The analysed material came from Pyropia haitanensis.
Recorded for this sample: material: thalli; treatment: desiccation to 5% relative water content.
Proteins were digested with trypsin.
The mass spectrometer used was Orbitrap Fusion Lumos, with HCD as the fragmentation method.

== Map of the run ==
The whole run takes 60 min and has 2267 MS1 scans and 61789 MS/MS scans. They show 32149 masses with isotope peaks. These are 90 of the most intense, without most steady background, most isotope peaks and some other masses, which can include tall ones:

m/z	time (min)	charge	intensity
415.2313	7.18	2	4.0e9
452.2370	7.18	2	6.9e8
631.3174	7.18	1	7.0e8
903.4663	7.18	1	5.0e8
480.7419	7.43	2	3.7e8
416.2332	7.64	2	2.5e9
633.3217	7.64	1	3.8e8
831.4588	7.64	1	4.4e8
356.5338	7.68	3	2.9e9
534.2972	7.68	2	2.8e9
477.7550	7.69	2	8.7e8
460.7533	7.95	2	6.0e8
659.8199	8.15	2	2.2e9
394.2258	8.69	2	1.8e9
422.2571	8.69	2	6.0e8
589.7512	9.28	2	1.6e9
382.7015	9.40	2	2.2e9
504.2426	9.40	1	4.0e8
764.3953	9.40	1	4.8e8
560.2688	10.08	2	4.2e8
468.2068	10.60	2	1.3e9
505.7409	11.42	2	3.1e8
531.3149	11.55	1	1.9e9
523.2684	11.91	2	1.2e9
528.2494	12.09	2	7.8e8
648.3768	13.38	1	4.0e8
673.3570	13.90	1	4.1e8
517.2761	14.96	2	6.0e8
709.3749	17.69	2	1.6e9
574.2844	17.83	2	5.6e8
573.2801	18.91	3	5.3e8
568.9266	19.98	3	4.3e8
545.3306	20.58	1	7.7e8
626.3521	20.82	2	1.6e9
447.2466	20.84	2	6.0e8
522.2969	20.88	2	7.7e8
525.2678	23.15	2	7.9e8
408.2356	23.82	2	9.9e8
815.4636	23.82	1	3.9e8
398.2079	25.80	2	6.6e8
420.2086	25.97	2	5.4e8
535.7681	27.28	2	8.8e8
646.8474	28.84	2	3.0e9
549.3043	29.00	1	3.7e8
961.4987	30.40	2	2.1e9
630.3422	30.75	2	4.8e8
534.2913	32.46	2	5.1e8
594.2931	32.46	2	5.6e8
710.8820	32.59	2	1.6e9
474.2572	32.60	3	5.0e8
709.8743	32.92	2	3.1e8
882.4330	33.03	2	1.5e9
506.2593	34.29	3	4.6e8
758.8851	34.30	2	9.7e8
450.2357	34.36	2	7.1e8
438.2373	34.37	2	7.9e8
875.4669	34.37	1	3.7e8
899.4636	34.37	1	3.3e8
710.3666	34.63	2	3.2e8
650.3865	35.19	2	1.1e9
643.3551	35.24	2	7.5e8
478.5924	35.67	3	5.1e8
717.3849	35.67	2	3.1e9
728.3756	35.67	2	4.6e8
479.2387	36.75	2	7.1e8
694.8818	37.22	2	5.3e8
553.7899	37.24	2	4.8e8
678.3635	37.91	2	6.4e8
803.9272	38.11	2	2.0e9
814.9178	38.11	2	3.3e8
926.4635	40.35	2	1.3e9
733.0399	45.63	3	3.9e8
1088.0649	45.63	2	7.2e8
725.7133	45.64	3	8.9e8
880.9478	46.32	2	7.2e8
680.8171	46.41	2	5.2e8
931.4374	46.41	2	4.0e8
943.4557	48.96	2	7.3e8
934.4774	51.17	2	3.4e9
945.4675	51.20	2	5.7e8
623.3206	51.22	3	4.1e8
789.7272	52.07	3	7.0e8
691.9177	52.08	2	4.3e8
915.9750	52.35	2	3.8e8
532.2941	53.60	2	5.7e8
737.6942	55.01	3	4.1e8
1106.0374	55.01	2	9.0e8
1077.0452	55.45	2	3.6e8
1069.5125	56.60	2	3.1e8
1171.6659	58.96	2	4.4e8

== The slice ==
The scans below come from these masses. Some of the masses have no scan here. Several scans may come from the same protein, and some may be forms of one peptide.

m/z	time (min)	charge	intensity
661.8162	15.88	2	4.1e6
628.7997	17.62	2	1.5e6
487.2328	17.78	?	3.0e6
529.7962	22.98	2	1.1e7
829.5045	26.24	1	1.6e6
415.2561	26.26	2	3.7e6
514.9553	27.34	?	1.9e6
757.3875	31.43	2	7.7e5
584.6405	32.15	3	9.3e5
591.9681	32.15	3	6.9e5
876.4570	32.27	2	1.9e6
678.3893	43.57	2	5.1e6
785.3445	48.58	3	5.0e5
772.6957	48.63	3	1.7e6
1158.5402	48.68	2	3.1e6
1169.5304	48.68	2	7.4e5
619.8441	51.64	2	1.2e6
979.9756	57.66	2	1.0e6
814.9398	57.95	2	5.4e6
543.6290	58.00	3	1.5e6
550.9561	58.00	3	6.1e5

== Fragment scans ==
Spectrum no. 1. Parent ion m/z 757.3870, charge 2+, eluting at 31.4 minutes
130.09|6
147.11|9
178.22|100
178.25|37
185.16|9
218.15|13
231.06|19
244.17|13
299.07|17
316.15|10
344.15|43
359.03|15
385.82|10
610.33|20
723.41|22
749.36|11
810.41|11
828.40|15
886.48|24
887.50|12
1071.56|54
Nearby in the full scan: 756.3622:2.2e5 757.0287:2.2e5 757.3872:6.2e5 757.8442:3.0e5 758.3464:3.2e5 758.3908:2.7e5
Identified fragments:
ion	m/z
y1	147.11
y2	244.17
y6	610.33
y7	723.41
y8	886.48
y10	1071.56
b2	231.06
b3	344.15
y1-NH3	130.09
a3	316.15
Likeliest peptide: DDLVGQYIGHTAPK, 0.99
Source protein: Protein CfxQ homolog (cfxQ, Q1XDQ9, Pyropia yezoensis)

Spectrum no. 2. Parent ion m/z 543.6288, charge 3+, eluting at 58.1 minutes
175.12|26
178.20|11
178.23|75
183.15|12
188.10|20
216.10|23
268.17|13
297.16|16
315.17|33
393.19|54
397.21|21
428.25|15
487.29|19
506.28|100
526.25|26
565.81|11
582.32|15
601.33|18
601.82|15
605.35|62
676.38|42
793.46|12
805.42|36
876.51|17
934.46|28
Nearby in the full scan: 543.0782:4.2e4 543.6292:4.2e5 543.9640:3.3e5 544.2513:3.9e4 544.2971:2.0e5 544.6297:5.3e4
Identified fragments:
ion	m/z
y1	175.12
y3	393.19
y4	506.28
y5	605.35
y6	676.38
y7	805.42
y8	934.46
b2	216.10
b3	315.17
b4	428.25
b6	582.32
b3-H2O	297.16
a2	188.10
internal IPG	268.17
internal PGLEE	526.25
Likeliest peptide: NTVIPGLEEAVLSMR, 0.99
Source protein: Uncharacterized protein (I4F81_008503, A0ACC3C730, Pyropia yezoensis)

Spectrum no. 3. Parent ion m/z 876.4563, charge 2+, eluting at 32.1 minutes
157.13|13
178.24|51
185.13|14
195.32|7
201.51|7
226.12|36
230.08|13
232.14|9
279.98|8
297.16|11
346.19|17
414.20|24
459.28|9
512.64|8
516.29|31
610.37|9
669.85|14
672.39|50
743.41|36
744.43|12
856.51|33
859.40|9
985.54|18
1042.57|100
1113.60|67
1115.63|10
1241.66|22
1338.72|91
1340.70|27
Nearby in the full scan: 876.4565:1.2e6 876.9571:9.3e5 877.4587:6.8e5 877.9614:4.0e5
Identified fragments:
ion	m/z
y2	232.14
y3	346.19
y5	516.29
y7	672.39
y8	743.41
y9	856.51
y10	985.54
y11	1042.57
y12	1113.60
y13	1241.66
y14	1338.72
y14^2	669.85
b2	185.13
b4	414.20
a2	157.13
internal PQ	226.12
Likeliest peptide: LANDPQAGELAGVGLNGR, 0.99
Source protein: Uncharacterized protein (I4F81_003668, A0ACC3BTQ0, Pyropia yezoensis)

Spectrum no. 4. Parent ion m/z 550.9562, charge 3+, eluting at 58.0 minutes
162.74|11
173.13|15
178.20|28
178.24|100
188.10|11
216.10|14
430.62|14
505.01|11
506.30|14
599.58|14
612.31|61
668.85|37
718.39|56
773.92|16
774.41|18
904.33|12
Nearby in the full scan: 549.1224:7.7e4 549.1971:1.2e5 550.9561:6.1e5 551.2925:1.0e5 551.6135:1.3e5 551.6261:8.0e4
Identified fragments: none made
Likeliest peptide: no reliable match

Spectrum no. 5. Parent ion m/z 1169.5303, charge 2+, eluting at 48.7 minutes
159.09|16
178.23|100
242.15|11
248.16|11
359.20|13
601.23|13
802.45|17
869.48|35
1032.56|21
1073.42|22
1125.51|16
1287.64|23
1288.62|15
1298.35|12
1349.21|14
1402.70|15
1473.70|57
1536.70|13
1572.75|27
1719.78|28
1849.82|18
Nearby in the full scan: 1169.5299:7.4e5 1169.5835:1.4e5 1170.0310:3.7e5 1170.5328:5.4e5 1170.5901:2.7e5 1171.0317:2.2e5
Identified fragments:
ion	m/z
y2	248.16
y13	1473.70
y14	1572.75
b9	1073.42
y3-NH3	359.20
b5-H2O	601.23
immonium W	159.09
Likeliest peptide: SDTWEFVADYQTAPSELQTK with a sodium ion in place of a proton (+21.982 Da) (unlocalised), 0.40; or other, 0.60
Source protein: Uncharacterized protein (I4F81_003668, A0ACC3BTQ0, Pyropia yezoensis), if the peptide is right

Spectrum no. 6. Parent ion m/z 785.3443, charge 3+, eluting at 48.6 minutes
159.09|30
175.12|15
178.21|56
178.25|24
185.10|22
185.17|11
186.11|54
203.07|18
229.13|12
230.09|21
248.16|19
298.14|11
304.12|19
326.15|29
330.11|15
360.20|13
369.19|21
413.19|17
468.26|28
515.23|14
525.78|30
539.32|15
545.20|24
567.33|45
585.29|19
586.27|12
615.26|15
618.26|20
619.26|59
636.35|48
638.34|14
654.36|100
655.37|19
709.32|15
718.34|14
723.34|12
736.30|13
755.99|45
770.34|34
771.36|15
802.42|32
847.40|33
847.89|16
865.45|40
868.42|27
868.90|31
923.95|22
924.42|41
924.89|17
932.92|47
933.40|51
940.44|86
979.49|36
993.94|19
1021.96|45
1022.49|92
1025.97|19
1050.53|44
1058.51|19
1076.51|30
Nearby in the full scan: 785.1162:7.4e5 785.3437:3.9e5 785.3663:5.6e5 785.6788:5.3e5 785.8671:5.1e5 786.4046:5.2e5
Identified fragments: none made
Likeliest peptide: unknown

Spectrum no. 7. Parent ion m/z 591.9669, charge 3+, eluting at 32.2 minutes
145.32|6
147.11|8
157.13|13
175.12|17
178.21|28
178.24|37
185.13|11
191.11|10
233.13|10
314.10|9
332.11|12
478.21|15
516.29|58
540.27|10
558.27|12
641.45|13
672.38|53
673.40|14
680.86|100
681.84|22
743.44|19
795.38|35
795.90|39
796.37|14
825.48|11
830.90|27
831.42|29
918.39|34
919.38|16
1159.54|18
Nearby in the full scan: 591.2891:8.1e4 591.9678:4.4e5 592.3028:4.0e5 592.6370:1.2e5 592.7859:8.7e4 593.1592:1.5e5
Identified fragments:
ion	m/z
y1	175.12
y5	516.29
y7	672.38
y14^2	680.86
y16^2	795.38
y17^2	830.90
b2	185.13
b9	918.39
b12	1159.54
a2	157.13
Likeliest peptide: LANDPQAGELAGVGLNGR, carrying a sodium ion in place of a proton (+21.982 Da) at an undetermined site, 0.40; or other, 0.60
Source protein: Uncharacterized protein (I4F81_003668, A0ACC3BTQ0, Pyropia yezoensis), if the peptide is right

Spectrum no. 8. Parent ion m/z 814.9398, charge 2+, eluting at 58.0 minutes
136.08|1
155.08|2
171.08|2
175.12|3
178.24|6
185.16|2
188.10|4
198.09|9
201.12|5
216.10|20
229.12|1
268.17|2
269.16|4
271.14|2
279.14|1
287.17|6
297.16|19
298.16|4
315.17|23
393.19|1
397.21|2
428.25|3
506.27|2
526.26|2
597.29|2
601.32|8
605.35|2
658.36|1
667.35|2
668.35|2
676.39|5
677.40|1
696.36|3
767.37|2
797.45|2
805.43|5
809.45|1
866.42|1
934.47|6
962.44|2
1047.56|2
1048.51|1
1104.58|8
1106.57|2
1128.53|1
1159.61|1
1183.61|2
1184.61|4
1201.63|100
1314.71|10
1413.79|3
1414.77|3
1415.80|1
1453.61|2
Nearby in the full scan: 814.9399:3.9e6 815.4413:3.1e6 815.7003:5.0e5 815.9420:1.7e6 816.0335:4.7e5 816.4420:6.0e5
Same neutral mass as scan 2, in a different charge state and at about the same time. Recurring here: scan 2's b4, y1, y3, y4, y5, y6, y7 and y8.
Identified fragments:
ion	m/z
y1	175.12
y3	393.19
y4	506.27
y5	605.35
y6	676.39
y7	805.43
y8	934.47
y9	1047.56
y10	1104.58
y11	1201.63
y11^2	601.32
y12	1314.71
y13	1413.79
b2	216.10
b3	315.17
b4	428.25
y11-H2O	1183.61
y11-NH3	1184.61
b2-H2O	198.09
b3-H2O	297.16
b7-H2O	677.40
b11-NH3	1106.57
a2	188.10
a3	287.17
internal PG	155.08
internal TV	201.12
internal IPG	268.17
internal PGLE	397.21
internal PGLEEA	597.29
Likeliest peptide: NTVIPGLEEAVLSMR, 0.99
Source protein: Uncharacterized protein (I4F81_008503, A0ACC3C730, Pyropia yezoensis)

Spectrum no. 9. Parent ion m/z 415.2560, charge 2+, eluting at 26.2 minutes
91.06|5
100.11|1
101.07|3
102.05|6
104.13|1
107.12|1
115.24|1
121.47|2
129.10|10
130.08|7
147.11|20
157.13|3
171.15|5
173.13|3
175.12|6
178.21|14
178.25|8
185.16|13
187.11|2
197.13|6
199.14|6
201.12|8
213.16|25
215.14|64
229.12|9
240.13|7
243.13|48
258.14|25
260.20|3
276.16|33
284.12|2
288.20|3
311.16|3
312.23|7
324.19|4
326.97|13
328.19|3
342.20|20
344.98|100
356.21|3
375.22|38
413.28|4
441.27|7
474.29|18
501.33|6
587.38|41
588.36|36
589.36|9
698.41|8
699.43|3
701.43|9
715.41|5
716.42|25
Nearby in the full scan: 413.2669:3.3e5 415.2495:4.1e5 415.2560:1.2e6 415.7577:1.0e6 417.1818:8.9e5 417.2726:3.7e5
Identified fragments:
ion	m/z
y1	147.11
y2	276.16
y3	375.22
y4	474.29
y5	587.38
y6	716.42
b2	243.13
y1-H2O	129.10
y1-NH3	130.08
y2-H2O	258.14
y6-H2O	698.41
a2	215.14
internal VV-CO	171.15
internal LV-CO	185.16
internal VV	199.14
internal VE-CO	201.12
internal LV	213.16
internal VE	229.12
internal LVV	312.23
internal ELV-H2O	324.19
internal VVE	328.19
internal ELV	342.20
internal ELVV	441.27
immonium E	102.05
Likeliest peptide: LELVVEK, 0.99
Source protein: Uncharacterized protein (I4F81_010131, A0ACC3CCB2, Pyropia yezoensis)

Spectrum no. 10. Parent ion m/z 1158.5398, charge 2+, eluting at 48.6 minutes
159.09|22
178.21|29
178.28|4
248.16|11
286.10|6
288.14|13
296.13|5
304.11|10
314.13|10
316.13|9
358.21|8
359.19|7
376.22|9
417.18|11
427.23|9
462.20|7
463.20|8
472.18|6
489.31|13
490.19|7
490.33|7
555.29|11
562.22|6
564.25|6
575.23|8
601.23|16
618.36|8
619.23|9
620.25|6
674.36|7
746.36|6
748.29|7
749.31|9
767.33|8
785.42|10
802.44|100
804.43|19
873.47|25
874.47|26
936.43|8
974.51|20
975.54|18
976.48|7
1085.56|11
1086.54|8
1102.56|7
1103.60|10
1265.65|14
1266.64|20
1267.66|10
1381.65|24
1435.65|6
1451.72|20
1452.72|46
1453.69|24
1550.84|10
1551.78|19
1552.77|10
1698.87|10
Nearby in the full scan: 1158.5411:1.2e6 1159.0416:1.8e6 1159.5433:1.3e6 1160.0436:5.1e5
Identified fragments:
ion	m/z
y2	248.16
y3	376.22
y4	489.31
y5	618.36
y7	802.44
y8	873.47
y9	974.51
y10	1102.56
y11	1265.65
y13	1451.72
b3	304.11
b4	490.19
b5	619.23
b8	936.43
y3-H2O	358.21
y3-NH3	359.19
y10-NH3	1085.56
b3-H2O	286.10
b4-H2O	472.18
b5-H2O	601.23
b6-H2O	748.29
internal TW	288.14
internal PSE	314.13
internal WE	316.13
internal WEF	463.20
internal TWEF	564.25
immonium W	159.09
y8 isotope	874.47
y11 isotope	1266.64
Likeliest peptide: SDTWEFVADYQTAPSELQTK, 0.99
Source protein: Uncharacterized protein (I4F81_003668, A0ACC3BTQ0, Pyropia yezoensis)

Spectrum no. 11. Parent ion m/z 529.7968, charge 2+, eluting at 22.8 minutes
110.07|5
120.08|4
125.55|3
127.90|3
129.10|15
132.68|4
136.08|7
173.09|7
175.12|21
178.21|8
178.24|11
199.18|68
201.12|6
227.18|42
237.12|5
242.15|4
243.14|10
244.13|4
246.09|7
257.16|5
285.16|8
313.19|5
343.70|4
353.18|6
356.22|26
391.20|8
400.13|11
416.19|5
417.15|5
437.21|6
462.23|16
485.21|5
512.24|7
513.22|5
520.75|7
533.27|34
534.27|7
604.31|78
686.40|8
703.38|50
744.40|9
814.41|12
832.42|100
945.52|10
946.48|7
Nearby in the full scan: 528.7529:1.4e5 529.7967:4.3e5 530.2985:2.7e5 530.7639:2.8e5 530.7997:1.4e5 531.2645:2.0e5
Identified fragments:
ion	m/z
y1	175.12
y3	391.20
y4	462.23
y5	533.27
y6	604.31
y7	703.38
y8	832.42
y9	945.52
b2	227.18
b3	356.22
y8-H2O	814.41
a2	199.18
internal AT	173.09
internal LE	243.14
internal VAAA	313.19
Likeliest peptide: LLEVAAATDR, 0.99
Source protein: Uncharacterized protein (I4F81_010131, A0ACC3CCB2, Pyropia yezoensis)

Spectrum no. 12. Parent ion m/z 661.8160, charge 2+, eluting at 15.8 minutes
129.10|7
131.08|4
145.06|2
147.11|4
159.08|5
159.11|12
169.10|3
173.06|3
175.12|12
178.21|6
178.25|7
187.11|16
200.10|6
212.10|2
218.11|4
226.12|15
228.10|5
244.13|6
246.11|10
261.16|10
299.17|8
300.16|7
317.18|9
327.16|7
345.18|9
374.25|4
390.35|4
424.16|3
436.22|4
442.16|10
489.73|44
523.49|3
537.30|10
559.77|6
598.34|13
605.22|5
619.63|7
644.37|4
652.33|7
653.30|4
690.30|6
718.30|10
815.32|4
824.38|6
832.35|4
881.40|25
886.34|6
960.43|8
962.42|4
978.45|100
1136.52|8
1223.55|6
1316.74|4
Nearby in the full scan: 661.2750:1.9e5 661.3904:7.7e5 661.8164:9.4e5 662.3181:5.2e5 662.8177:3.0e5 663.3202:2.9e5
Identified fragments:
ion	m/z
y1	147.11
y2	261.16
y4	537.30
y5	652.33
y7	824.38
y8	881.40
y9	978.45
y9^2	489.73
y11	1136.52
y12	1223.55
b2	187.11
b3	244.13
b4	345.18
y1-H2O	129.10
y9-H2O	960.43
y11-H2O^2	559.77
b2-H2O	169.10
b3-H2O	226.12
b4-H2O	327.16
a2	159.11
a4	317.18
p-NH3^2	653.30
internal GT-CO	131.08
internal SG	145.06
internal GT	159.08
internal PGG	212.10
internal SGT-H2O	228.10
internal SGT	246.11
internal PGGDD	442.16
internal PGGDDY	605.22
Likeliest peptide: VSGTPGGDDYLNK, 0.99
Source protein: Uncharacterized protein (I4F81_010131, A0ACC3CCB2, Pyropia yezoensis)

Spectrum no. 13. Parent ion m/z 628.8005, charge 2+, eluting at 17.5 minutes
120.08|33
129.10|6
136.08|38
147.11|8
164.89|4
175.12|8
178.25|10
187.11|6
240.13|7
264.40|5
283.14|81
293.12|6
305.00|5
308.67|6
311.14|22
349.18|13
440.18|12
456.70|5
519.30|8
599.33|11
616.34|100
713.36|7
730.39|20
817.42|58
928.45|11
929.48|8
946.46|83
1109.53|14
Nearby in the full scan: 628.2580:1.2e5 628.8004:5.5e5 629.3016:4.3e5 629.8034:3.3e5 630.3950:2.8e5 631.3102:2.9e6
Identified fragments:
ion	m/z
y1	175.12
y3	349.18
y6	616.34
y6^2	308.67
y7	730.39
y8	817.42
y9	946.46
y10	1109.53
b2	311.14
b3	440.18
y7-NH3	713.36
y9-H2O	928.45
a2	283.14
internal YE	293.12
immonium F	120.08
immonium Y	136.08
Likeliest peptide: FYESNPGLSSR, 0.99
Source protein: Protein CfxQ homolog (cfxQ, Q1XDQ9, Pyropia yezoensis)

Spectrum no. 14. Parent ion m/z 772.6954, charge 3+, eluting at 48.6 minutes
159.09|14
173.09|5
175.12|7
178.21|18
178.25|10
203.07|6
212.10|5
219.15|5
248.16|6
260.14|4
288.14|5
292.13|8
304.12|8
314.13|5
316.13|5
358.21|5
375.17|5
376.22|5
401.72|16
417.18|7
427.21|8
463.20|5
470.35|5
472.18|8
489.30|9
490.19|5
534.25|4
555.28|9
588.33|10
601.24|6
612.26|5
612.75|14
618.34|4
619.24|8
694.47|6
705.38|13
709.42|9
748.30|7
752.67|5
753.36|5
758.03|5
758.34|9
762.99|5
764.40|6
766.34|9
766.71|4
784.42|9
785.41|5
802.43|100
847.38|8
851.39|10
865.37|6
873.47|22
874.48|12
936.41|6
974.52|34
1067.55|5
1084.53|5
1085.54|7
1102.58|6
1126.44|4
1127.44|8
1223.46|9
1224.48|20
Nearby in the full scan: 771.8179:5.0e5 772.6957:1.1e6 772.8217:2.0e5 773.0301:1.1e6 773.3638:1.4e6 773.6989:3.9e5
The same neutral mass as scan 10, at another charge and at about the same time. Recurring here: that scan's b8, y2, y3, y4, y7, y8, y9 and y10.
Identified fragments:
ion	m/z
y2	248.16
y3	376.22
y4	489.30
y5	618.34
y6	705.38
y7	802.43
y7^2	401.72
y8	873.47
y9	974.52
y10	1102.58
b2	203.07
b3	304.12
b4	490.19
b5	619.24
b7	865.37
b8	936.41
y3-H2O	358.21
y7-H2O	784.42
y7-NH3	785.41
y10-NH3	1085.54
b4-H2O	472.18
b6-H2O	748.30
b7-H2O	847.38
internal TA	173.09
internal TW	288.14
internal YQ	292.13
internal PSE	314.13
internal WE	316.13
internal TWE	417.18
internal WEF	463.20
internal PSELQ	555.28
immonium W	159.09
Likeliest peptide: SDTWEFVADYQTAPSELQTK, 0.99
Source protein: Uncharacterized protein (I4F81_003668, A0ACC3BTQ0, Pyropia yezoensis)

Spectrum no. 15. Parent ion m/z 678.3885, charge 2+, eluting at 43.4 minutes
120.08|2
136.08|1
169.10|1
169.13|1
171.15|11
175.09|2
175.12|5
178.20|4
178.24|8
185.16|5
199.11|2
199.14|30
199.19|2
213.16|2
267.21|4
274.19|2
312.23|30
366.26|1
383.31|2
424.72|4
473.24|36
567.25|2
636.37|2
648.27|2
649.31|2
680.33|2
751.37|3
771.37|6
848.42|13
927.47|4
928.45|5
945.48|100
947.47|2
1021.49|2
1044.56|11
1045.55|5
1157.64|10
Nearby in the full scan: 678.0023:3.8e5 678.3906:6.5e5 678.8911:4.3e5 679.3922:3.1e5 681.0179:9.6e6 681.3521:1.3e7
Identified fragments:
ion	m/z
y1	175.12
y5	567.25
y6	680.33
y7	751.37
y8	848.42
y8^2	424.72
y9	945.48
y9^2	473.24
y10	1044.56
y11	1157.64
b2	199.14
b3	312.23
y9-H2O	927.47
y9-NH3	928.45
a2	171.15
internal PA	169.10
internal VI-CO	185.16
internal VI	213.16
immonium Y	136.08
Likeliest peptide: VVIVPPALGYGDR, 0.99
Source protein: Uncharacterized protein (I4F81_008503, A0ACC3C730, Pyropia yezoensis)

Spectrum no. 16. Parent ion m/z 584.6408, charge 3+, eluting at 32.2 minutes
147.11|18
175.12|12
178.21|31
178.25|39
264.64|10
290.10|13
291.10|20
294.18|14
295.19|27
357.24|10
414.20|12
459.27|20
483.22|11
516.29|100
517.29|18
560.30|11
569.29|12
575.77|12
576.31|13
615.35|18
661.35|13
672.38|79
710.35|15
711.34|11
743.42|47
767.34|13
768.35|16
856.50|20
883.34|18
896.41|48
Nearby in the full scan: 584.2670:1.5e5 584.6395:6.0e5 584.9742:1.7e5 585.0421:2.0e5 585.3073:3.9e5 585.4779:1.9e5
The same neutral mass as scan 3, at another charge and at about the same time. The peaks in common include scan 3's b4, y5, y7, y8 and y9.
Identified fragments:
ion	m/z
y1	175.12
y4	459.27
y5	516.29
y6	615.35
y7	672.38
y8	743.42
y9	856.50
b4	414.20
b7	710.35
b9	896.41
y14-NH3^2	661.35
Likeliest peptide: LANDPQAGELAGVGLNGR, 0.99
Source protein: Uncharacterized protein (I4F81_003668, A0ACC3BTQ0, Pyropia yezoensis)

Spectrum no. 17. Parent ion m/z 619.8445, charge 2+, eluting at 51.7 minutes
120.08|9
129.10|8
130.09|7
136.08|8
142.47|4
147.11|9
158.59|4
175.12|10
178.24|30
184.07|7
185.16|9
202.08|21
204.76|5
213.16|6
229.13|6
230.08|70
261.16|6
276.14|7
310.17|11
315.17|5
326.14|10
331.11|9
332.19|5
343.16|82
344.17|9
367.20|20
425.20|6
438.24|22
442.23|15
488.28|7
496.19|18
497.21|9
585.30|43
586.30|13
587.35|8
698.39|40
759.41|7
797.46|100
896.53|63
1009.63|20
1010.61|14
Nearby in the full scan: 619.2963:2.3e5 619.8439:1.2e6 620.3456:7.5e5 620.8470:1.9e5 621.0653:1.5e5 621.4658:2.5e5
Identified fragments:
ion	m/z
y1	147.11
y3	367.20
y4	438.24
y5	585.30
y6	698.39
y7	797.46
y8	896.53
b2	230.08
b3	343.16
b4	442.23
y1-H2O	129.10
y1-NH3	130.09
b3-NH3	326.14
a2	202.08
a3	315.17
internal LV-CO	185.16
internal LV	213.16
internal IF	261.16
internal FAG	276.14
immonium F	120.08
immonium Y	136.08
Likeliest peptide: NDLVVIFAGYK, 0.99
Source protein: Protein CfxQ homolog (cfxQ, Q1XDQ9, Pyropia yezoensis)

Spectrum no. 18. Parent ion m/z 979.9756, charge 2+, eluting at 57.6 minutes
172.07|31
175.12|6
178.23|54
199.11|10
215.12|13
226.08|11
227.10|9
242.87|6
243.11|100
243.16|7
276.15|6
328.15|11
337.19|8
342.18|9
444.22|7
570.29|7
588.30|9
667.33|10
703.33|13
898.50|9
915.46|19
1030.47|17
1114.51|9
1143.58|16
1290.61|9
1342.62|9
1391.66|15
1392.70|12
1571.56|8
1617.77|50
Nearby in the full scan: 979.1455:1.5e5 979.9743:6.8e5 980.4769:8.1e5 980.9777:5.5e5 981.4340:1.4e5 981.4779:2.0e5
Identified fragments:
ion	m/z
y2	276.15
y5	667.33
y7	915.46
y8	1030.47
y9	1143.58
y10	1290.61
y11	1391.66
y13	1617.77
b2	172.07
b3	243.11
b4	342.18
b3-NH3	226.08
a3	215.12
internal PE-CO	199.11
internal PE	227.10
internal PET	328.15
internal PETFL	588.30
internal PETFLD	703.33
Likeliest peptide: NGAVPETFLDTFYLDEK, 0.99
Source protein: Uncharacterized protein (I4F81_010131, A0ACC3CCB2, Pyropia yezoensis)

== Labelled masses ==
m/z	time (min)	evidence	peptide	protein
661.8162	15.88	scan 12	VSGTPGGDDYLNK	Uncharacterized protein (A0ACC3CCB2)
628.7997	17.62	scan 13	FYESNPGLSSR	cfxQ
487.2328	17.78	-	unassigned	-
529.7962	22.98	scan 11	LLEVAAATDR	Uncharacterized protein (A0ACC3CCB2)
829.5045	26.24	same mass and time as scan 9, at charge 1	LELVVEK	Uncharacterized protein (A0ACC3CCB2)
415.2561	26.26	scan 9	LELVVEK	Uncharacterized protein (A0ACC3CCB2)
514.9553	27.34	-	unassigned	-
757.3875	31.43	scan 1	DDLVGQYIGHTAPK	cfxQ
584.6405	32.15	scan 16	LANDPQAGELAGVGLNGR	Uncharacterized protein (A0ACC3BTQ0)
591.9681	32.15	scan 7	LANDPQAGELAGVGLNGR and a sodium ion in place of a proton (+21.982 Da), position not fixed by the fragments (only a guess)	Uncharacterized protein (A0ACC3BTQ0), if the peptide is right
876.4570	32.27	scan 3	LANDPQAGELAGVGLNGR	Uncharacterized protein (A0ACC3BTQ0)
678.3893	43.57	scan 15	VVIVPPALGYGDR	Uncharacterized protein (A0ACC3C730)
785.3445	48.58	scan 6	unassigned	-
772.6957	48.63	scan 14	SDTWEFVADYQTAPSELQTK	Uncharacterized protein (A0ACC3BTQ0)
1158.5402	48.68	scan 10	SDTWEFVADYQTAPSELQTK	Uncharacterized protein (A0ACC3BTQ0)
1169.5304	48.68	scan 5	SDTWEFVADYQTAPSELQTK with a sodium ion in place of a proton (+21.982 Da) (unlocalised) (only a guess)	Uncharacterized protein (A0ACC3BTQ0), if the peptide is right
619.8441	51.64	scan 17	NDLVVIFAGYK	cfxQ
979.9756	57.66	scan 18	NGAVPETFLDTFYLDEK	Uncharacterized protein (A0ACC3CCB2)
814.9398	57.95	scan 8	NTVIPGLEEAVLSMR	Uncharacterized protein (A0ACC3C730)
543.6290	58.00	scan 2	NTVIPGLEEAVLSMR	Uncharacterized protein (A0ACC3C730)
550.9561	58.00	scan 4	unassigned	-

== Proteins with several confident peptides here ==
- Scans 1, 13 and 17: 3 peptides of Protein CfxQ homolog (cfxQ, Q1XDQ9, Pyropia yezoensis). These scans cover residues 110-123, 170-180 and 186-196 of its 300 residues.
- Scans 2, 8 and 15: 2 peptides of Uncharacterized protein (I4F81_008503, A0ACC3C730, Pyropia yezoensis). These scans cover residues 136-150 and 156-168 of its 201 residues.
- Scans 3, 10, 14 and 16: 2 peptides of Uncharacterized protein (I4F81_003668, A0ACC3BTQ0, Pyropia yezoensis). These scans cover residues 119-136 and 166-185 of its 261 residues. Scans 5 and 7 may belong here too.
- Scans 9, 11, 12 and 18: 4 peptides of Uncharacterized protein (I4F81_010131, A0ACC3CCB2, Pyropia yezoensis). These scans cover residues 47-59, 85-94, 202-208 and 240-256 of its 273 residues.